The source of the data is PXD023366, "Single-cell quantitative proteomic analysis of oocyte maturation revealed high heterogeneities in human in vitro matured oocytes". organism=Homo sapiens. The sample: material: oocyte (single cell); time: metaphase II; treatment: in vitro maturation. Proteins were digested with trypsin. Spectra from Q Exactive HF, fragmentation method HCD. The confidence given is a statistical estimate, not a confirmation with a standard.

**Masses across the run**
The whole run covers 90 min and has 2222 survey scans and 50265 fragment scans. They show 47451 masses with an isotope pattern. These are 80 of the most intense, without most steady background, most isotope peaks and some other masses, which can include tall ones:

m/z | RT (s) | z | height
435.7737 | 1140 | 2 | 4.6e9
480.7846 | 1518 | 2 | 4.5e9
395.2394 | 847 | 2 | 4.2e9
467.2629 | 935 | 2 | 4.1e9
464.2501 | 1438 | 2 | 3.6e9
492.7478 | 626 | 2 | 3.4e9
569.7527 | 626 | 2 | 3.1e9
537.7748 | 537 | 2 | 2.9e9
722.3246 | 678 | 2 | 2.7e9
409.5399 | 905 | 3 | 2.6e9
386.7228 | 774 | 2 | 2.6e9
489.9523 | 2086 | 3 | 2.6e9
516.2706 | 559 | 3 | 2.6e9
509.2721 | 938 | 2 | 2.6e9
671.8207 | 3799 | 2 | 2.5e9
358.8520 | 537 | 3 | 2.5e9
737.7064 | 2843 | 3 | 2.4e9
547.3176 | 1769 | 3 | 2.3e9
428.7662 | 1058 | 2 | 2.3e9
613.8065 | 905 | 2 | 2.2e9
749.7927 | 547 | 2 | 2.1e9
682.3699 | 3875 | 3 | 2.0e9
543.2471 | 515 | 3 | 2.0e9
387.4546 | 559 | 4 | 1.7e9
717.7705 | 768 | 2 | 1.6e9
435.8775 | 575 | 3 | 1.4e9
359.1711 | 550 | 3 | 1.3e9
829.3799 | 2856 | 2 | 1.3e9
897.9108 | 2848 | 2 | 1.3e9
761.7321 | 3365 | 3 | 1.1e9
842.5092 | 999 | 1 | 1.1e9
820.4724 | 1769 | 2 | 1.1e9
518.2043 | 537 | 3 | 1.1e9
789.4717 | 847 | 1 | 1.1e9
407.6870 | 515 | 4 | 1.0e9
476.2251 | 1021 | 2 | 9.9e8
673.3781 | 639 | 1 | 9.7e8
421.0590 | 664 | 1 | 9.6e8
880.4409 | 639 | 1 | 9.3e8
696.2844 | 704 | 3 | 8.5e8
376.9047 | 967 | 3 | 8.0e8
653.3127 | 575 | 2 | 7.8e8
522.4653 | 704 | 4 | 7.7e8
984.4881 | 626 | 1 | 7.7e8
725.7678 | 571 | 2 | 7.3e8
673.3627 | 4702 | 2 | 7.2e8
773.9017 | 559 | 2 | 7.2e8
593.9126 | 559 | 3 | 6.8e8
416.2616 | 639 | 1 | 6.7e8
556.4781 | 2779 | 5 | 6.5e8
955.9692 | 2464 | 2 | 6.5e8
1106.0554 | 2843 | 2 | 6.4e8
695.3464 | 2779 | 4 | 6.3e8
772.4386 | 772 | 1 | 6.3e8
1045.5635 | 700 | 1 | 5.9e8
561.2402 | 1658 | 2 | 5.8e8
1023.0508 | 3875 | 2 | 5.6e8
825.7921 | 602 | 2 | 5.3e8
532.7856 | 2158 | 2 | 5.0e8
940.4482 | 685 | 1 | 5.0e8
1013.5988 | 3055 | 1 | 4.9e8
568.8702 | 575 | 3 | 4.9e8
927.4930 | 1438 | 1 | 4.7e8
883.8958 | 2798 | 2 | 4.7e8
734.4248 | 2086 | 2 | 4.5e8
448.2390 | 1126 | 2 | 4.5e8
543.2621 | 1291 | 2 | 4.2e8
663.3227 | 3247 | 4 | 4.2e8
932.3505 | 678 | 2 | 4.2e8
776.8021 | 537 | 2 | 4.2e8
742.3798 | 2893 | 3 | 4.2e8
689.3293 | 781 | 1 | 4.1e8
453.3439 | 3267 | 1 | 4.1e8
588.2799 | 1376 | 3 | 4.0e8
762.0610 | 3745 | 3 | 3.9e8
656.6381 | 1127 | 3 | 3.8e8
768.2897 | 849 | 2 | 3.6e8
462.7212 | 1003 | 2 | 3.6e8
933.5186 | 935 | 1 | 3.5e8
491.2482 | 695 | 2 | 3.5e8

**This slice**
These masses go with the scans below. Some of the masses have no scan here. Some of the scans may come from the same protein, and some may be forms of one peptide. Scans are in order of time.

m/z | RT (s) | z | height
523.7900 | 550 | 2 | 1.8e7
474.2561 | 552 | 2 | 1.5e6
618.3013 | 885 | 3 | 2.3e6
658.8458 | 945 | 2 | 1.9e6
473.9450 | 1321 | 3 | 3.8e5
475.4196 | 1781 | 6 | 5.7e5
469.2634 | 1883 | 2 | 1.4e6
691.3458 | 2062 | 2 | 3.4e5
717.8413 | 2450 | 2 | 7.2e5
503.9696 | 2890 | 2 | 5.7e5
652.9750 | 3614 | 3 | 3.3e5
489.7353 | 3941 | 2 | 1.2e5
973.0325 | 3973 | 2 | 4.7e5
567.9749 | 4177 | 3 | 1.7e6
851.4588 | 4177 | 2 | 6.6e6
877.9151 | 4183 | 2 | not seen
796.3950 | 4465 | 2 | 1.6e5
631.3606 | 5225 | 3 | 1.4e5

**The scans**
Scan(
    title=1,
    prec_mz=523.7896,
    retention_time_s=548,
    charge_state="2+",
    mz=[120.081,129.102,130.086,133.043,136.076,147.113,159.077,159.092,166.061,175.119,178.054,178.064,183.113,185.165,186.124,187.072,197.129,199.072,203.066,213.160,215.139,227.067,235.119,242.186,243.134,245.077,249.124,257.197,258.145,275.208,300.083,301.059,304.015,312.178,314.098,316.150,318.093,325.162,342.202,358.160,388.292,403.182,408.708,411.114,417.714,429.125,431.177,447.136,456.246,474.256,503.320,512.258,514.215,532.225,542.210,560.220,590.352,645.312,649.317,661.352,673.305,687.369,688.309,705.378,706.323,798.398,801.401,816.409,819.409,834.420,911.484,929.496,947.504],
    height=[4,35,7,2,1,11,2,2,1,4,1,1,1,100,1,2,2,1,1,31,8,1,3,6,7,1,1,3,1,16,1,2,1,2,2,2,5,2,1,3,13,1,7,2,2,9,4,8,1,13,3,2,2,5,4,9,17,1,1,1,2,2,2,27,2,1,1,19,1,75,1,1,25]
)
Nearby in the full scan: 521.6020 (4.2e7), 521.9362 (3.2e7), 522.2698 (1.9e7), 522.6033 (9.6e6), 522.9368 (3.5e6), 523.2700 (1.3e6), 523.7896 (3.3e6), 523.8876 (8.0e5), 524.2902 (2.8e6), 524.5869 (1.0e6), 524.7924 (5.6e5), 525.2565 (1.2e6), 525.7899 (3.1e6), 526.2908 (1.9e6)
Explained peaks:
a2: 185.165
y7: 834.420
y1-H2O: 129.102
b2: 213.160
y6: 705.378
y8: 947.504
y7-H2O: 816.409
y5: 590.352
y2: 275.208
y3: 388.292
y8++: 474.256
y1: 147.113
EDSD internal: 447.136
LE-CO internal: 215.139
y1-NH3: 130.086
y7-H2O++: 408.708
LE internal: 243.134
LK internal: 242.186
DSD internal: 318.093
DSDL internal: 431.177
LED internal: 358.160
y2-H2O: 257.197
y4: 503.320
y6-H2O: 687.369
SDL internal: 316.150
y7++: 417.714
y8-H2O: 929.496
ED internal: 245.077
ED-H2O internal: 227.067
DSD-H2O internal: 300.083
DS internal: 203.066
b3: 342.202
Best candidate: VLEDSDLKK
Conf.: almost certain
Close rivals: none close

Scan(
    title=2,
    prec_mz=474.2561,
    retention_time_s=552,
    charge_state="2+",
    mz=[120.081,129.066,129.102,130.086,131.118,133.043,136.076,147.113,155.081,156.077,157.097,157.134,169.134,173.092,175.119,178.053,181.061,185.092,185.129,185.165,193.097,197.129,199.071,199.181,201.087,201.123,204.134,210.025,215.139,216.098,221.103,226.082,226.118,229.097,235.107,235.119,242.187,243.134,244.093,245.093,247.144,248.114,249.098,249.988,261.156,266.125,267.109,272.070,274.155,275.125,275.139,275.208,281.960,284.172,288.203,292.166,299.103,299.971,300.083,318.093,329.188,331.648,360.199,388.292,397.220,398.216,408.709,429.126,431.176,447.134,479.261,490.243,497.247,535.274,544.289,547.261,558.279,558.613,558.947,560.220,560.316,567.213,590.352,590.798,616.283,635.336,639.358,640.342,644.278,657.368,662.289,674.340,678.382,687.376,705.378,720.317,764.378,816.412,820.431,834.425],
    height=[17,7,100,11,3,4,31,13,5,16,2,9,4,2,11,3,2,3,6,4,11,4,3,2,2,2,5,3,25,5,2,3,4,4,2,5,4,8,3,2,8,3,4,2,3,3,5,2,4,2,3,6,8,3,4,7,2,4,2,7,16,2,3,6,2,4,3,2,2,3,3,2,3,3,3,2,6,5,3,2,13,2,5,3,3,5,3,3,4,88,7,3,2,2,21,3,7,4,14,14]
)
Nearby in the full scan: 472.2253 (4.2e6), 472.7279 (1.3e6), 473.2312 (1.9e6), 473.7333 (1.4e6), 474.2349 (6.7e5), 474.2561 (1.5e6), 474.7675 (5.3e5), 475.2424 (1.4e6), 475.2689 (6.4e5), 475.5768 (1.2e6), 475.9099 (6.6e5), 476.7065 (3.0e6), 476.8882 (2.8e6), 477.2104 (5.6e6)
Against scan 1, this peptide measures about 99.07 Da lighter. The peaks in common include scan 1's y1, y2, y3, y5, y6 and y7. Shifted by that mass: that scan's b3 to 243.134 (b2 here).
Explained peaks:
y1-H2O: 129.102
a2: 215.139
y6: 705.378
y7: 834.425
y1: 147.113
y1-NH3: 130.086
b2: 243.134
y2: 275.208
y3: 388.292
y5: 590.352
y7-H2O: 816.412
y7-H2O++: 408.709
b5: 560.220
Best candidate: LEDSDLKK
Conf.: almost certain
Close rivals: none close

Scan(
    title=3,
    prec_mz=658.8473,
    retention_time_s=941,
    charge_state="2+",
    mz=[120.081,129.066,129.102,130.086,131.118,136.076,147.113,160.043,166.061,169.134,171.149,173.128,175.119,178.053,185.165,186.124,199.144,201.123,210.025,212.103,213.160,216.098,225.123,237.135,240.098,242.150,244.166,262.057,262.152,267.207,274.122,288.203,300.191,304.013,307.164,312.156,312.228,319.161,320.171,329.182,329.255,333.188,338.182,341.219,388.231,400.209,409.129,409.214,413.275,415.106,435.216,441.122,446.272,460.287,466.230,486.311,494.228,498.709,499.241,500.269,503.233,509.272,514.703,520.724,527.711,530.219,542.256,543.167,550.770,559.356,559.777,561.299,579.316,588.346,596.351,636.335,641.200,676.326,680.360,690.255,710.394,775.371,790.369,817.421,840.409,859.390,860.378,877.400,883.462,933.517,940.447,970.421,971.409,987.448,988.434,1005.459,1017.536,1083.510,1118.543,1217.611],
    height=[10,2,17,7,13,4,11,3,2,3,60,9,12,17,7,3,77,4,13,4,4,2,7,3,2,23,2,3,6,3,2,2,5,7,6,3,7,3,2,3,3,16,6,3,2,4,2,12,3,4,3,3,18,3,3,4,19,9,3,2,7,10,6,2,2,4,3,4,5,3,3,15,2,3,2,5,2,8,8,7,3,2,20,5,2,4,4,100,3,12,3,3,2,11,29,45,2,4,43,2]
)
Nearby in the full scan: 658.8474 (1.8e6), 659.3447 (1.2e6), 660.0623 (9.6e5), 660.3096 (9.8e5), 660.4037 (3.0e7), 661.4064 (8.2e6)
Explained peaks:
y8: 877.400
b2: 199.144
a2: 171.149
y9: 1005.459
y10: 1118.543
y9-NH3: 988.434
IQ internal: 242.150
y7: 790.369
y9-H2O++: 494.228
y4: 446.272
y3: 333.188
y5: 561.299
y1: 175.119
y9-H2O: 987.448
y6: 676.326
b3: 312.228
VI-CO internal: 185.165
y9++: 503.233
y2: 262.152
y10-H2O++: 550.770
VI internal: 213.160
y8-NH3: 860.378
y8-H2O: 859.390
y10++: 559.777
IQS internal: 329.182
VIQ internal: 341.219
y11: 1217.611
QS internal: 216.098
Best candidate: VVIQSNDDIASR
Conf.: almost certain
Close rivals: none close

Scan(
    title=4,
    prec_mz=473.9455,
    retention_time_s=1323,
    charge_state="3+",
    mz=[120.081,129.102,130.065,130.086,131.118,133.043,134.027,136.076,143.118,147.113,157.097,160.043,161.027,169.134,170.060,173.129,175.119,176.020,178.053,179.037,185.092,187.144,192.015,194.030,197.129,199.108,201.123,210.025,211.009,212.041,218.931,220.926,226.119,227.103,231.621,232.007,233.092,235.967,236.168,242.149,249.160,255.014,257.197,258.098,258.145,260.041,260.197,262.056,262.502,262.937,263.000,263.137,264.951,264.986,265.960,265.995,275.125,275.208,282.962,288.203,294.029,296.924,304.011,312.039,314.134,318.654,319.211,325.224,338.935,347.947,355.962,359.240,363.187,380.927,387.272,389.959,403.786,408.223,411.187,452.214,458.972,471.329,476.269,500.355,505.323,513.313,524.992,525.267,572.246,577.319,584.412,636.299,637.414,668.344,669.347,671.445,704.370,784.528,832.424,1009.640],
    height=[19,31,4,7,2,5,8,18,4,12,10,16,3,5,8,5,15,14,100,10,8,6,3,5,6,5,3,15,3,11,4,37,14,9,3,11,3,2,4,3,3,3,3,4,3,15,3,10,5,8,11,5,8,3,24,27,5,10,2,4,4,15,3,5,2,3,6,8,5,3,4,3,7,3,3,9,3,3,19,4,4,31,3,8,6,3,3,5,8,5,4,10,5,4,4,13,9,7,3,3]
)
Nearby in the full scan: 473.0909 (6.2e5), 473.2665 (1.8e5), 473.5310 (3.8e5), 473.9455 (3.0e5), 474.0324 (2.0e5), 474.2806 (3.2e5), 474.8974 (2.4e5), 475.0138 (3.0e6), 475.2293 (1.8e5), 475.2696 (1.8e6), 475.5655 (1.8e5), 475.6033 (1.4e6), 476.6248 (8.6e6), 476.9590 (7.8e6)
Explained peaks:
y4: 471.329
y1-H2O: 129.102
b4: 411.187
y6: 671.445
y1: 147.113
y2: 275.208
b6: 636.299
a2: 157.097
b2: 185.092
y1-NH3: 130.086
y7: 784.528
y9++: 505.323
y5: 584.412
y4++: 236.168
y9: 1009.640
y2-H2O: 257.197
Best candidate: PSPEPQISIPVKK
Conf.: almost certain
Close rivals: none close

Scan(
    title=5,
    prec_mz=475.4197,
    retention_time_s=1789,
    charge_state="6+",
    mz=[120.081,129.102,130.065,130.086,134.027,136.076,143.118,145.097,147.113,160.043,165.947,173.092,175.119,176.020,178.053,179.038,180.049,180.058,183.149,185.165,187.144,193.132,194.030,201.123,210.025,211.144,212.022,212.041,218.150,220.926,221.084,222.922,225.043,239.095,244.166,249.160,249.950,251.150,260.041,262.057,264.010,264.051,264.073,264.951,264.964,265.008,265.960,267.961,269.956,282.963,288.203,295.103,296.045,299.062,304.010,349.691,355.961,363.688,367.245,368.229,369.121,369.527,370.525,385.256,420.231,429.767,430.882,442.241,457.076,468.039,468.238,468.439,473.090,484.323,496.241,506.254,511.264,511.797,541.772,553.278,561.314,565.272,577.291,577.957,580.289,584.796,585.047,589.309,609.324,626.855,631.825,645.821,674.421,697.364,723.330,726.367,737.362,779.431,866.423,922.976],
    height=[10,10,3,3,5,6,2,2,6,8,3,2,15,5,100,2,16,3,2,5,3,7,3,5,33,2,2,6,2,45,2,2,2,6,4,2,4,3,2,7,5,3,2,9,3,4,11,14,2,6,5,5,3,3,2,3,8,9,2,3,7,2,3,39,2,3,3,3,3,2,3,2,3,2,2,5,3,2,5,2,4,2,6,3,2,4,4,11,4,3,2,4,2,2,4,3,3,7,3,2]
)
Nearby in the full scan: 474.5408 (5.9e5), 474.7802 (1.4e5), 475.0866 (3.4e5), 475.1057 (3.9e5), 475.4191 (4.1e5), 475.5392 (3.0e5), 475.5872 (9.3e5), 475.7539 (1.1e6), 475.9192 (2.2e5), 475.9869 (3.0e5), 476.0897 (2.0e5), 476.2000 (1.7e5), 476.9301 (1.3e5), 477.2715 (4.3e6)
Explained peaks:
y3: 385.256
y1: 175.119
b5: 589.309
Imm-F: 120.081
b6++: 363.688
y3++: 193.132
y14++: 779.431
b11++: 577.291
b10++: 541.772
b9++: 506.254
y2: 288.203
a5: 561.314
b12++: 645.821
b14+++: 511.264
b4: 442.241
b6: 726.367
b16+++: 577.957
b12+++: 430.882
y3-NH3: 368.229
y4: 484.323
b7++: 420.231
b17++: 922.976
y3-H2O: 367.245
Best candidate: RSPTFHLGDAAHLQAEIHTGSHVPLR
Conf.: almost certain
Close rivals: none close

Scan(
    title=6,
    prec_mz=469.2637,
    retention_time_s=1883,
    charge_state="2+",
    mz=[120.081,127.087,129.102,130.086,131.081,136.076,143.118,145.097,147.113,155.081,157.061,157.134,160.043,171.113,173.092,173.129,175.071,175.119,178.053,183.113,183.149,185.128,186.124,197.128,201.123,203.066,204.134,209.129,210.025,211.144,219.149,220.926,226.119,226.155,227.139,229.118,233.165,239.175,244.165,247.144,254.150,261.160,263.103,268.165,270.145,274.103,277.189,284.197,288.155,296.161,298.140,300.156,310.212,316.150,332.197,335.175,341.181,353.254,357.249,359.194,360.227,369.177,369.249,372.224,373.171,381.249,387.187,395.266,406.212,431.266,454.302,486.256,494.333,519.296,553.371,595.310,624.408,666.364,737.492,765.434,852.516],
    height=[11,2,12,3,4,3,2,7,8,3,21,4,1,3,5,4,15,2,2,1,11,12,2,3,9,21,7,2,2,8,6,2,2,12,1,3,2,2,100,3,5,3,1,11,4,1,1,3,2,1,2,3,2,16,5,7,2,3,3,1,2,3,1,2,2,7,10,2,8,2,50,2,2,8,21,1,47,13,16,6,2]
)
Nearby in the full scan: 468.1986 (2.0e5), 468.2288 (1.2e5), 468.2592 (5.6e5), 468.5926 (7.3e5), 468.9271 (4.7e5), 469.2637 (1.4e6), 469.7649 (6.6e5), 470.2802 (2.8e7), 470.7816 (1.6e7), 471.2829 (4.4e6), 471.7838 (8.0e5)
Explained peaks:
a3: 244.165
y6: 666.364
y1-H2O: 129.102
Imm-F: 120.081
y1: 147.113
y4: 406.212
y5: 519.296
y3: 335.175
y2: 204.134
a2: 145.097
y7: 765.434
b2: 173.092
b3-H2O: 254.150
FLA internal: 332.197
y1-NH3: 130.086
b2-H2O: 155.081
VFL internal: 360.227
y2-H2O: 186.124
VFLA internal: 431.266
Best candidate: ATVFLAMGK
Conf.: almost certain
Close rivals: none close

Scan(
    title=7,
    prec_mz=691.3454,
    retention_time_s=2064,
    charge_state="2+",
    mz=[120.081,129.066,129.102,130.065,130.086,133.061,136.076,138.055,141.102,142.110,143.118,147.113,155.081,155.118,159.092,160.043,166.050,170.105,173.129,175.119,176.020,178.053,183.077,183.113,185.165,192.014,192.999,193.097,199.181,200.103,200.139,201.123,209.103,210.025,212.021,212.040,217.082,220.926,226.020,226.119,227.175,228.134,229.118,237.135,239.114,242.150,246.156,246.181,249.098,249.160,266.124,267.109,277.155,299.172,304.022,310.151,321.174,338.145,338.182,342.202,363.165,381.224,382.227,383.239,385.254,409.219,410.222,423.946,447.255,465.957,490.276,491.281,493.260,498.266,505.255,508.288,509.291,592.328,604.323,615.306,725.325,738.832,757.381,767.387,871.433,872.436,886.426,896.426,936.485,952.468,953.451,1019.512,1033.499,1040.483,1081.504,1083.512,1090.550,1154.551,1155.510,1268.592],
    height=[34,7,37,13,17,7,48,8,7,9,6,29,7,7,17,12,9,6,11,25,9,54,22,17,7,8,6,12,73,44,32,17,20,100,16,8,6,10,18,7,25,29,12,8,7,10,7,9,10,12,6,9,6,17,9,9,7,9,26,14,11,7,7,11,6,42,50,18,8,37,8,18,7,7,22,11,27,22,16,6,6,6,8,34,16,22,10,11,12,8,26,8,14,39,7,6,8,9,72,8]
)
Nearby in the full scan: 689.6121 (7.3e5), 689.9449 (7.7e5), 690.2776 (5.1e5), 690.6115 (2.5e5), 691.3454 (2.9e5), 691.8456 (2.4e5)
Explained peaks:
a2: 199.181
y10: 1155.510
Imm-Y: 136.076
y9: 1040.483
y6: 767.387
y8: 953.451
y1: 175.119
b2: 227.175
y4: 505.255
y5: 604.323
b3: 342.202
y7: 896.426
y11: 1268.592
y2: 246.156
Best candidate: LLDSGEYVC(cam)VAR
Conf.: almost certain
Close rivals: none close

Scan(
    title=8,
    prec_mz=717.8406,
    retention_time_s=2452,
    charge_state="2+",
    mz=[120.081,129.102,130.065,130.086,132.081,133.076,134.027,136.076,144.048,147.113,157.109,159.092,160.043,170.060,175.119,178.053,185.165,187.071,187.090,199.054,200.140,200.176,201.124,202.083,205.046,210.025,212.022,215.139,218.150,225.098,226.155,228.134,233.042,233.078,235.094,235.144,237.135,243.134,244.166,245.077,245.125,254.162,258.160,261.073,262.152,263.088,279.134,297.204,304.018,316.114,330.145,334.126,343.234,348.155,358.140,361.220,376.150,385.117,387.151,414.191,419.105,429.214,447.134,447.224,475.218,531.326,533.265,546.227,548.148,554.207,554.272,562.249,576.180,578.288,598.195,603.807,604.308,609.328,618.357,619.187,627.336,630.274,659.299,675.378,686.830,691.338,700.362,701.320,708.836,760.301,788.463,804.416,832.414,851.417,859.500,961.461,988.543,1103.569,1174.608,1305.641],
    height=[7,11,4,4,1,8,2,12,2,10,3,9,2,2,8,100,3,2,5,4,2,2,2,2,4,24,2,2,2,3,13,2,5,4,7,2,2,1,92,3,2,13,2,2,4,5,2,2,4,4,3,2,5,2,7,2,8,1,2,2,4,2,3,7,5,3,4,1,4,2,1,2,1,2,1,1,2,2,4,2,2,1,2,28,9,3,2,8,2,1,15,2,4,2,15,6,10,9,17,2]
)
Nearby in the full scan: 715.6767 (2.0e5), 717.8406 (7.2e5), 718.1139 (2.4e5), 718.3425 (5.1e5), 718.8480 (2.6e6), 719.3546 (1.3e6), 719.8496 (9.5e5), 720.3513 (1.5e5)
Explained peaks: no ion series assigned
Best candidate: none found

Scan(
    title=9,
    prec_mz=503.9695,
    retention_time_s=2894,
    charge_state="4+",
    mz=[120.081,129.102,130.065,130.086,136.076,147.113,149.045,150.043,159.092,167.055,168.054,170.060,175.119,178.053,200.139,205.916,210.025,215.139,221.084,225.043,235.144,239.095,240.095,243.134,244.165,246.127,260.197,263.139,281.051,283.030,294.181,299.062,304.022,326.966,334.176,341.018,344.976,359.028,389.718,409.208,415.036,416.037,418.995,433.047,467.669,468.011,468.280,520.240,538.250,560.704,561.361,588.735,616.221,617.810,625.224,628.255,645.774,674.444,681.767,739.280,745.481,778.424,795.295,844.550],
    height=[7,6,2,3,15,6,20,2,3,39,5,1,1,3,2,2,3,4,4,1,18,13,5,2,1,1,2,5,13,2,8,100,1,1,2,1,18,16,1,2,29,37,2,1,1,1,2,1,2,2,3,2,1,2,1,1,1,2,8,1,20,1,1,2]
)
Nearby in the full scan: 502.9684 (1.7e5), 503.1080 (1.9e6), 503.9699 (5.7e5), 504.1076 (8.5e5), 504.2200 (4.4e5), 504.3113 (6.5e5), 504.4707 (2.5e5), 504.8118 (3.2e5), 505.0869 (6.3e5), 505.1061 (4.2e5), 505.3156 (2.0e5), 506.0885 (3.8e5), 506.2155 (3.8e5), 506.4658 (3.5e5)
Explained peaks:
y2: 294.181
b11++: 681.767
Imm-F: 120.081
y1-H2O: 129.102
y1: 147.113
a2: 215.139
y1-NH3: 130.086
Imm-W: 159.092
b9++: 588.735
b2: 243.134
y4: 538.250
y3: 409.208
y4-H2O: 520.240
y10++: 628.255
Best candidate: IEWLESHQDADIEDFK, carrying a calcium ion in place of two protons (+37.947 Da) at an undetermined site
Conf.: about even
Close rivals: none close

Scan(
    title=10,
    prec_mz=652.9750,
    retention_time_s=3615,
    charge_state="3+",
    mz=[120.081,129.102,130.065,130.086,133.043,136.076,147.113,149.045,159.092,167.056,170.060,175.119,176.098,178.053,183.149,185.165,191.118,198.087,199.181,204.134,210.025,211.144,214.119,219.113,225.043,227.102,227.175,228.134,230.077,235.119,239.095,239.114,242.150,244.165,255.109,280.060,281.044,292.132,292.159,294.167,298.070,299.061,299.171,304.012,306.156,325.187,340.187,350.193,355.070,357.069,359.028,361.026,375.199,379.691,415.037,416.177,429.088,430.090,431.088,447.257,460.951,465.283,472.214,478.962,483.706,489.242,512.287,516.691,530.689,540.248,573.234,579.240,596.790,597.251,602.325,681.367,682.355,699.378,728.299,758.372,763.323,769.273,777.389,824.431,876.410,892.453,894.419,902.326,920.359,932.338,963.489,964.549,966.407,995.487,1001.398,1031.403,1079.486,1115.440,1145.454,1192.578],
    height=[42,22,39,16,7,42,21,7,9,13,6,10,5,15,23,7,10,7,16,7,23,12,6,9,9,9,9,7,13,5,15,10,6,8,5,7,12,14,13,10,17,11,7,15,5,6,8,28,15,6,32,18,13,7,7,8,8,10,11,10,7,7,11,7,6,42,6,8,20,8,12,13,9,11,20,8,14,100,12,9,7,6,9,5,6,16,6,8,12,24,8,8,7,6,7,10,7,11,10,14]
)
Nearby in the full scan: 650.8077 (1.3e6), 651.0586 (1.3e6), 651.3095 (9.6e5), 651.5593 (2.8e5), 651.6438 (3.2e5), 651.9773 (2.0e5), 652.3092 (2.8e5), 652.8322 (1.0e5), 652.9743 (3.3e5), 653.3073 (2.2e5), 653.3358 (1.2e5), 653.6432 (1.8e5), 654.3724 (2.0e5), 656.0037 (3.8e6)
Explained peaks:
y7: 699.378
Imm-F: 120.081
Imm-Y: 136.076
y5: 489.242
y7++: 350.193
b8: 932.338
y1-H2O: 129.102
y1: 147.113
y6: 602.325
y1-NH3: 130.086
y7-NH3: 682.355
y4: 375.199
y5-NH3: 472.214
b10: 1145.454
a2: 191.118
b9: 1031.403
b2: 219.113
y2: 204.134
b7: 769.273
NLP internal: 325.187
Best candidate: AFLASPEYVNLPINGNGK + an iron(III) ion in place of three protons (+52.911 Da) (site open)
Conf.: highly likely
Close rivals: none close

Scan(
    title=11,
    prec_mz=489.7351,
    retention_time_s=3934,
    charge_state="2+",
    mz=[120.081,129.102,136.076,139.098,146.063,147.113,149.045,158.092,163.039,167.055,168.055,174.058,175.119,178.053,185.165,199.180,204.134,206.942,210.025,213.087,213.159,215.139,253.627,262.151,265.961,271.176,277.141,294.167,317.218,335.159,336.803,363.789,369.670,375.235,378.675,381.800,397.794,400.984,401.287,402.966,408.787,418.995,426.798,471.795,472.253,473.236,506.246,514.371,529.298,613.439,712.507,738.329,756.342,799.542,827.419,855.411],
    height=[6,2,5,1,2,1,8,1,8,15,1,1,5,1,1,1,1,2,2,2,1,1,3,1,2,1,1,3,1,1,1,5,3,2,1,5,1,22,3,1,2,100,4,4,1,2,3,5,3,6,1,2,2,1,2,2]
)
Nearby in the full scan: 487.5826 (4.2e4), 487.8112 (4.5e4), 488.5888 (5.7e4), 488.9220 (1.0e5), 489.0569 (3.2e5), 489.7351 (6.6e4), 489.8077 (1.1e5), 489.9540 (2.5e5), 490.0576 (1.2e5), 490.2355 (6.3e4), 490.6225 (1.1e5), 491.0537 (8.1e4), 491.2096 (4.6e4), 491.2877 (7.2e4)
Explained peaks:
Imm-F: 120.081
y5: 529.298
y1-H2O: 129.102
a1: 146.063
y2: 204.134
y1: 147.113
b1: 174.058
y3: 317.218
Best candidate: (ac)-MEFPDLGK
Conf.: highly likely
Close rivals: none close
Looks chimeric with: RHPDYSVVLLLR, charge 3, m/z 489.95; its peaks: y1 175.119, b2 294.167, y3 401.287, b4 506.246, y4 514.371, y5 613.439, y6 712.507, b6 756.342, y7 799.542, b7 855.411

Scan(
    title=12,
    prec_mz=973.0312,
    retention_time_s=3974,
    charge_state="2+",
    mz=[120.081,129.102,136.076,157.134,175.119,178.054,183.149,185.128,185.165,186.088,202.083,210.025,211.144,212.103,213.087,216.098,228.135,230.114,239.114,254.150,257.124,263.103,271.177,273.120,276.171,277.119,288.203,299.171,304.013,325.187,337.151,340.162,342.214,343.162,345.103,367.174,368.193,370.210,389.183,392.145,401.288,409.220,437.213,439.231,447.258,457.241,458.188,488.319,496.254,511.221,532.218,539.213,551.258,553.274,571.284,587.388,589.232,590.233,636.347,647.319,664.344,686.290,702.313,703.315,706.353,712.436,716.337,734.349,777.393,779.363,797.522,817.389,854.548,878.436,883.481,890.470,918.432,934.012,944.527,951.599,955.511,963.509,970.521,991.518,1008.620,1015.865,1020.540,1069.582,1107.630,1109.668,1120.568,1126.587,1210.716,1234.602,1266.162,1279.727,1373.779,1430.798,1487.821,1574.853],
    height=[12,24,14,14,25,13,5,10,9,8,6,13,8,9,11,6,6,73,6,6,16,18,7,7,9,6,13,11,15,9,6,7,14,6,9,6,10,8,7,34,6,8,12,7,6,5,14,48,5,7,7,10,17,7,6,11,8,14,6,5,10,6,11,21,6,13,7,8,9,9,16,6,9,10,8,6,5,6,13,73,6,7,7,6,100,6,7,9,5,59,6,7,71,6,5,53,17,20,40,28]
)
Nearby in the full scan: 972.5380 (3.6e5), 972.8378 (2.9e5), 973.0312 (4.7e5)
Explained peaks: no ion series assigned
Best candidate: unassigned

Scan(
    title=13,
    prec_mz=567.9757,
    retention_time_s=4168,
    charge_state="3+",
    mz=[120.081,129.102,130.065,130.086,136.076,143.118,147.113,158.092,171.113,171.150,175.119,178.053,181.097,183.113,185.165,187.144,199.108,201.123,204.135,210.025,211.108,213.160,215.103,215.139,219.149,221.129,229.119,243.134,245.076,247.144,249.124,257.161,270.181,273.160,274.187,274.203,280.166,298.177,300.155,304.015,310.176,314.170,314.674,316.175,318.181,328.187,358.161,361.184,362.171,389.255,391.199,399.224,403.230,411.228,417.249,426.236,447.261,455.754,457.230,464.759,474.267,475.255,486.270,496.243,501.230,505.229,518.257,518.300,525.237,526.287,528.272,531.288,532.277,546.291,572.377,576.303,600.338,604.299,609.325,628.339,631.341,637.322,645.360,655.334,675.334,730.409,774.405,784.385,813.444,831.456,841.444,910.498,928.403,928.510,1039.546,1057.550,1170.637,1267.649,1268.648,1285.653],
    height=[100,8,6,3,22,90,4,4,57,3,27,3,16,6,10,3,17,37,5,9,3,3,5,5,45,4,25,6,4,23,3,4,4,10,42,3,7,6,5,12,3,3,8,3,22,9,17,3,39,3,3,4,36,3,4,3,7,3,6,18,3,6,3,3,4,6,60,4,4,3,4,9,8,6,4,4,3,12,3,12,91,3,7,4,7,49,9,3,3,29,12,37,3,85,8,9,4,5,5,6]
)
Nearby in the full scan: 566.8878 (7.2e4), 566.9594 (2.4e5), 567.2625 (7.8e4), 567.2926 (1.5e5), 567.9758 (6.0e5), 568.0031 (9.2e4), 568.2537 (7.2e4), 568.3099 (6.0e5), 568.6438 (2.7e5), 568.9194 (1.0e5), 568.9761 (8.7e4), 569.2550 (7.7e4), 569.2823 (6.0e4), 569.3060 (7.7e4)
Explained peaks:
Imm-F: 120.081
y5: 631.341
a2: 143.118
y8: 928.510
y4: 518.257
b2: 171.113
y6: 730.409
VF-CO internal: 219.149
y2: 274.187
FVD internal: 362.171
TV internal: 201.123
y8-H2O: 910.498
y3: 403.230
y7: 831.456
y1: 175.119
DL internal: 229.119
VF internal: 247.144
b3: 318.181
y8++: 464.759
DLE internal: 358.161
PT internal: 199.108
PT-H2O internal: 181.097
VI-CO internal: 185.165
y9: 1057.550
VDL internal: 328.187
b7: 774.405
b5: 532.277
y9-H2O: 1039.546
PTV-H2O internal: 280.166
b6: 645.360
y11: 1285.653
PTV internal: 298.177
LE internal: 243.134
FVDL internal: 475.255
VDLE internal: 457.230
TV-H2O internal: 183.113
y11-NH3: 1268.648
y11-H2O: 1267.649
VD internal: 215.103
LE-CO internal: 215.139
y4-NH3: 501.230
y10: 1170.637
DE internal: 245.076
y1-NH3: 158.092
y2-NH3: 257.161
b4: 417.249
PTVIDE internal: 655.334
y7-H2O: 813.444
y5++: 316.175
y8-H2O++: 455.754
VI internal: 213.160
a4: 389.255
PTVID internal: 526.287
Best candidate: AVFVDLEPTVIDEVR
Conf.: almost certain
Close rivals: none close

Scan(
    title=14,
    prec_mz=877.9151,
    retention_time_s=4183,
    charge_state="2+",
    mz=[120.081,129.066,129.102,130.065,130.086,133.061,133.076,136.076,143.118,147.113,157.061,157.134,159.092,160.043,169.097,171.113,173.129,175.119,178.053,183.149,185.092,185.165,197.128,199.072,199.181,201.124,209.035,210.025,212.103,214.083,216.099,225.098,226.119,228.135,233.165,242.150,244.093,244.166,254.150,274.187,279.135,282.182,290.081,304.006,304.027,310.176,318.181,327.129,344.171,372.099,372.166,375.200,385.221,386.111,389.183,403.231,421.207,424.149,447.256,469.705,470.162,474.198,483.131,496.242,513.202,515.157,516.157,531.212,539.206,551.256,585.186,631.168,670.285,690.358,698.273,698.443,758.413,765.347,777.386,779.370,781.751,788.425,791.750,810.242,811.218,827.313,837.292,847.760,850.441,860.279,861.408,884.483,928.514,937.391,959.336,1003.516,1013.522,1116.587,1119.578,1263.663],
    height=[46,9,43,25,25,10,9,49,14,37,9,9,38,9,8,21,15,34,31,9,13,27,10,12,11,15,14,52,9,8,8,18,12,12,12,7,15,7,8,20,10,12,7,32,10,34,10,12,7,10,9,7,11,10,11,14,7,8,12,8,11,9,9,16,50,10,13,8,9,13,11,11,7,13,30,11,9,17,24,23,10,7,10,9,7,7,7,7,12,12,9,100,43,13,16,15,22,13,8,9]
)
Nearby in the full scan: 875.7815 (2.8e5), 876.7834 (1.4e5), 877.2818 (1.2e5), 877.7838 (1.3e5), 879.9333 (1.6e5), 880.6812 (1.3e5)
Against scan 13, the neutral mass is about 52.91 Da heavier. Shared peaks include that scan's b2, b3, y1, y2, y3 and y8. Moved by the same mass: scan 13's b5 to 585.186, b6 to 698.273, b7 to 827.313.
Explained peaks:
Imm-F: 120.081
y8: 928.514
y1: 175.119
b6: 698.273
b2: 171.113
y2: 274.187
a2: 143.118
y3: 403.231
y3-H2O: 385.221
b5: 585.186
b3: 318.181
b7: 827.313
Best candidate: AVFVDLEPTVIDEVR + an iron(III) ion in place of three protons (+52.911 Da) (site open)
Conf.: highly likely
Close rivals: none close

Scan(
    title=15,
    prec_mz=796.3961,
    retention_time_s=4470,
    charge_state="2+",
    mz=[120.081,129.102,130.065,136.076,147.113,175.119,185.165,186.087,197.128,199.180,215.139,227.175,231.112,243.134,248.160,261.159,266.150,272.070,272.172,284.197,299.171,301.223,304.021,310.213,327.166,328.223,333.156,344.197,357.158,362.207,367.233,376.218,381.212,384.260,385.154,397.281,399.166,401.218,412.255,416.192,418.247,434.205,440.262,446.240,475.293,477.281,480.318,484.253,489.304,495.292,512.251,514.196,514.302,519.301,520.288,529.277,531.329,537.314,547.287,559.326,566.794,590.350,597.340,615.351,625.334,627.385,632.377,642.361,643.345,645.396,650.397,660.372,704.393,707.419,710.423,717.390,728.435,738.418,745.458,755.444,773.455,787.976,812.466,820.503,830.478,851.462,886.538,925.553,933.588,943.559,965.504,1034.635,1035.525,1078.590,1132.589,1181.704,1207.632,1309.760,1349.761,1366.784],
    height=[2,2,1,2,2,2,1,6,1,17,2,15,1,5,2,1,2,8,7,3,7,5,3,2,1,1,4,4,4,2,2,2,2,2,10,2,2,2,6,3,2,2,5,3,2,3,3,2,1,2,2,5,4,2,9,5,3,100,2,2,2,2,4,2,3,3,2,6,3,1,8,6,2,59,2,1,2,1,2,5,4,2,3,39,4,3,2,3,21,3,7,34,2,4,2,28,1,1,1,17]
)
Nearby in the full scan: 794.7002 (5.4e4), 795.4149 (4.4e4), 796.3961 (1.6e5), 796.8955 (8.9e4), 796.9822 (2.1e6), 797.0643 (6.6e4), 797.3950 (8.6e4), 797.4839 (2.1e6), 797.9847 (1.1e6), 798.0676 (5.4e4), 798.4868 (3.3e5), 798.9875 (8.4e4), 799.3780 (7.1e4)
Explained peaks:
b3: 385.154
b2: 272.070
y8: 965.504
b4: 514.196
y9: 1078.590
a3: 357.158
y7: 851.462
Imm-F: 120.081
y2: 248.160
y3: 376.218
y6: 704.393
y1-H2O: 129.102
y1: 147.113
y5: 590.350
y10: 1207.632
y4: 489.304
Best candidate: C(cam)Q(-nh3)LEINFNTLQTK
Conf.: about even
Close rivals: none close

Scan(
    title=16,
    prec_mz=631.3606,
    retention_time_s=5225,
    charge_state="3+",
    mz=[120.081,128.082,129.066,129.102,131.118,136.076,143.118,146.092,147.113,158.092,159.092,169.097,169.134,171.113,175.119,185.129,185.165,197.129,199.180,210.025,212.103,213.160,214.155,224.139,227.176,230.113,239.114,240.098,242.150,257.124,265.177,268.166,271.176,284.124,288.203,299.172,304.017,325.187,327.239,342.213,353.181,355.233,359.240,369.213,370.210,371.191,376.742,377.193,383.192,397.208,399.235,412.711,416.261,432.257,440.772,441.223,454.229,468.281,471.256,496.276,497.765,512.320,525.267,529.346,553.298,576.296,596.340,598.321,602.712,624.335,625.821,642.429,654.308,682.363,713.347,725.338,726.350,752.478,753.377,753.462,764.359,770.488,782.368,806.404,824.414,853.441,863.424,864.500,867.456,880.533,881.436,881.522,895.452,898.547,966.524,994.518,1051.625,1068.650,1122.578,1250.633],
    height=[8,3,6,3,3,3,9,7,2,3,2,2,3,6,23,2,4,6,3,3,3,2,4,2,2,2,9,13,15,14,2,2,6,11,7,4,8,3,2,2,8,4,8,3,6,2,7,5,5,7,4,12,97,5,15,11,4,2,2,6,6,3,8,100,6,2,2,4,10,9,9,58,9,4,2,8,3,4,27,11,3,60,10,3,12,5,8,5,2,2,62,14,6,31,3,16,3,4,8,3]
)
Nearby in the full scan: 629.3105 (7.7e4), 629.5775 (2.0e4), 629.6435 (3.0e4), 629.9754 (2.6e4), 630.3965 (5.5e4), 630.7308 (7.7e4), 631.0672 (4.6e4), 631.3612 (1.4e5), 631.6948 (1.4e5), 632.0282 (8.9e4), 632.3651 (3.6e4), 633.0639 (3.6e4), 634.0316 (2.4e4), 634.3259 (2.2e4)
Explained peaks:
y5: 529.346
y4: 416.261
b10: 881.436
y7: 770.488
y6: 642.429
y8: 898.547
b8: 753.377
y1: 175.119
b11: 994.518
LQ internal: 242.150
y8-NH3: 881.522
QQ internal: 257.124
b9: 824.414
PAD internal: 284.124
y7-NH3: 753.462
b7: 624.335
LG-CO internal: 143.118
b10-H2O: 863.424
b12: 1122.578
y3: 359.240
PADLGA internal: 525.267
y2: 288.203
PADL internal: 397.208
GA internal: 129.066
LG internal: 171.113
LQQ internal: 370.210
b5: 496.276
b6: 553.298
b2: 197.129
y2-NH3: 271.176
b4: 383.192
a10: 853.441
GLQ internal: 299.172
y4-NH3: 399.235
LQ-CO internal: 214.155
QLL internal: 355.233
PADLG internal: 454.229
y10: 1068.650
a11: 966.524
b13: 1250.633
LL-CO internal: 199.180
y1-NH3: 158.092
y5-NH3: 512.320
b9-H2O: 806.404
a2: 169.134
y10-NH3: 1051.625
a7: 596.340
y3-NH3: 342.213
a5: 468.281
AL internal: 185.129
LL internal: 227.176
LGAE internal: 371.191
y5++: 265.177
b3: 268.166
PA internal: 169.097
Best candidate: VPADLGAEAGLQQLLGALR
Conf.: highly likely
Close rivals: none close

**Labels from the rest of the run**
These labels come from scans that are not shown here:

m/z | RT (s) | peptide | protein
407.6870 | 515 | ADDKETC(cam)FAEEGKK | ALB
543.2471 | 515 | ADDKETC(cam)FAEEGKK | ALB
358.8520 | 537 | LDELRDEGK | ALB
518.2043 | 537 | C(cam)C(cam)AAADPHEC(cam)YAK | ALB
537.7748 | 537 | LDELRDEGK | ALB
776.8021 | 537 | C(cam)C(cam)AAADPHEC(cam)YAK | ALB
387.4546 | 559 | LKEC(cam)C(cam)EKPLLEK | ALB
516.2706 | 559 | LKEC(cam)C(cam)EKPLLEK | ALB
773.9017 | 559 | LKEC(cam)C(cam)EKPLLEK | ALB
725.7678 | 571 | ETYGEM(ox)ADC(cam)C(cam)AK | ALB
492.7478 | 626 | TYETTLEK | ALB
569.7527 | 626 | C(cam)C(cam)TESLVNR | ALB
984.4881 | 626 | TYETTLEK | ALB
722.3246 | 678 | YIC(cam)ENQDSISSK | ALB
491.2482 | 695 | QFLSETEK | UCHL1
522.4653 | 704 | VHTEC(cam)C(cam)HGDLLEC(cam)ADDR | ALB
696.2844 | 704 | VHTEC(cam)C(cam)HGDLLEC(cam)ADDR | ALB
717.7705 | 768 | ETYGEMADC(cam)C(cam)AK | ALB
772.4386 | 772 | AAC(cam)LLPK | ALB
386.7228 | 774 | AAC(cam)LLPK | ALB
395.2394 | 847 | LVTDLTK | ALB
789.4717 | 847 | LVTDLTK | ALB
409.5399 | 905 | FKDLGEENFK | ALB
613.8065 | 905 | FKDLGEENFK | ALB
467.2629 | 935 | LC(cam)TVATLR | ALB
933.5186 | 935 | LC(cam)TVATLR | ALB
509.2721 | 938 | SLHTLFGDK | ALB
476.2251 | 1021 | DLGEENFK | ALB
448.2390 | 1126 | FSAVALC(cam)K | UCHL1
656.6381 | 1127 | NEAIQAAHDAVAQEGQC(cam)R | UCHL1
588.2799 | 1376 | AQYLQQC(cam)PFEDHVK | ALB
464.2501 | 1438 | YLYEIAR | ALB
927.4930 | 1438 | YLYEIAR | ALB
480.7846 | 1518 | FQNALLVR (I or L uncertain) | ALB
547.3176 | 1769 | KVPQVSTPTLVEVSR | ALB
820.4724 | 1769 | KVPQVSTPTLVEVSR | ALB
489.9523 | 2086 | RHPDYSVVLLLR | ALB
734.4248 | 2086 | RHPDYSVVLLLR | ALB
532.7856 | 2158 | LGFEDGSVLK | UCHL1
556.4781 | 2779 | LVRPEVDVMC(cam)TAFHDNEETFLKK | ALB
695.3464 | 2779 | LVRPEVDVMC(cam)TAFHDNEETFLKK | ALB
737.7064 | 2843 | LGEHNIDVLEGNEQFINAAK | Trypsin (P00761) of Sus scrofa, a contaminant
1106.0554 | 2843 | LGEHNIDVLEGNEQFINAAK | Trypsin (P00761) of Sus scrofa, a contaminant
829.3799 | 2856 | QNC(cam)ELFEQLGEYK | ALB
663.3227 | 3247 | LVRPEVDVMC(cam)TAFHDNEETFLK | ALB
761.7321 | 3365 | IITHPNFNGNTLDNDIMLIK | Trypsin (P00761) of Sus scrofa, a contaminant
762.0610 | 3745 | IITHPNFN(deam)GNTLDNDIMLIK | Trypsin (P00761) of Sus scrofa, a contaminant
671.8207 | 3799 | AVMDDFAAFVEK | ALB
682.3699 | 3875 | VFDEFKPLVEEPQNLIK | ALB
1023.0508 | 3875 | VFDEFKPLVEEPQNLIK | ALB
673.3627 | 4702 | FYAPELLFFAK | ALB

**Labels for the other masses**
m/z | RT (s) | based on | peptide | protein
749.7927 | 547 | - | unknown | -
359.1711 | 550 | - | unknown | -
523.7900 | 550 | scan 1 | VLEDSDLKK | HSPA5
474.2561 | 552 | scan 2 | LEDSDLKK | HSPA5
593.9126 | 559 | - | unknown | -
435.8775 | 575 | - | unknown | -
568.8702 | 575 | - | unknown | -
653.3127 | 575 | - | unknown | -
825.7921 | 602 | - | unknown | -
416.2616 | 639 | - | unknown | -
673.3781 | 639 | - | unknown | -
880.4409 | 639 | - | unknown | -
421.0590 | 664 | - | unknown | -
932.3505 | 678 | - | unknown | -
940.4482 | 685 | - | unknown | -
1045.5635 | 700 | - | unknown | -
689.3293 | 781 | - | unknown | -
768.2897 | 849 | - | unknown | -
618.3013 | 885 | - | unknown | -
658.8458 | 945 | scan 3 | VVIQSNDDIASR | USP9X
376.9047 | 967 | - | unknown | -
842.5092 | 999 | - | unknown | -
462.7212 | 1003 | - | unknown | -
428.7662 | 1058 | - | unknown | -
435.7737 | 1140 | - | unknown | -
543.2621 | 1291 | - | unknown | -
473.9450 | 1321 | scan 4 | PSPEPQISIPVKK | PDHX
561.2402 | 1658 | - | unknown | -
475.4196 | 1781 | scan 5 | RSPTFHLGDAAHLQAEIHTGSHVPLR | ZP3
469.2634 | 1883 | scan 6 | ATVFLAMGK | DNAJC3
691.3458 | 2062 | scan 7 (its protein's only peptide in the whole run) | LLDSGEYVC(cam)VAR | IGSF10 (rests on one peptide)
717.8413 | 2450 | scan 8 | unknown | -
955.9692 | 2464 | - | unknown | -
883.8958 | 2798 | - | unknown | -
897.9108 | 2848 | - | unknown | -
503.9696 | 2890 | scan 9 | IEWLESHQDADIEDFK with a calcium ion in place of two protons (+37.947 Da) (unlocalised) (only a guess) | HSPA5, if the peptide is right
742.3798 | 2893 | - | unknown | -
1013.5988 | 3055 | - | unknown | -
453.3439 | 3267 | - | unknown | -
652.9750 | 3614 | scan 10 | AFLASPEYVNLPINGNGK plus an iron(III) ion in place of three protons (+52.911 Da), site not determined | GSTP1
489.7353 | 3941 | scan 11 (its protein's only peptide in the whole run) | (ac)-MEFPDLGK | ZFAND2A (rests on one peptide)
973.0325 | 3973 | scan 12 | unknown | -
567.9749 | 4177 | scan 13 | AVFVDLEPTVIDEVR | TUBA1B (or a close relative)
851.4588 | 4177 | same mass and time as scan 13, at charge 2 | AVFVDLEPTVIDEVR | TUBA1B (or a close relative)
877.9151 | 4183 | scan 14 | AVFVDLEPTVIDEVR with an iron(III) ion in place of three protons (+52.911 Da) (unlocalised) | TUBA1B (or a close relative)
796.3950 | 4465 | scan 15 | C(cam)Q(-nh3)LEINFNTLQTK (only a guess) | ACTN4 (or a close relative), if the peptide is right
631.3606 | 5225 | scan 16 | VPADLGAEAGLQQLLGALR | SPR

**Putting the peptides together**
- Scans 1 and 2: 2 peptides of Endoplasmic reticulum chaperone BiP (HSPA5, P11021). These scans cover residues 345-353 of its 654 residues. Scan 9 may belong here too.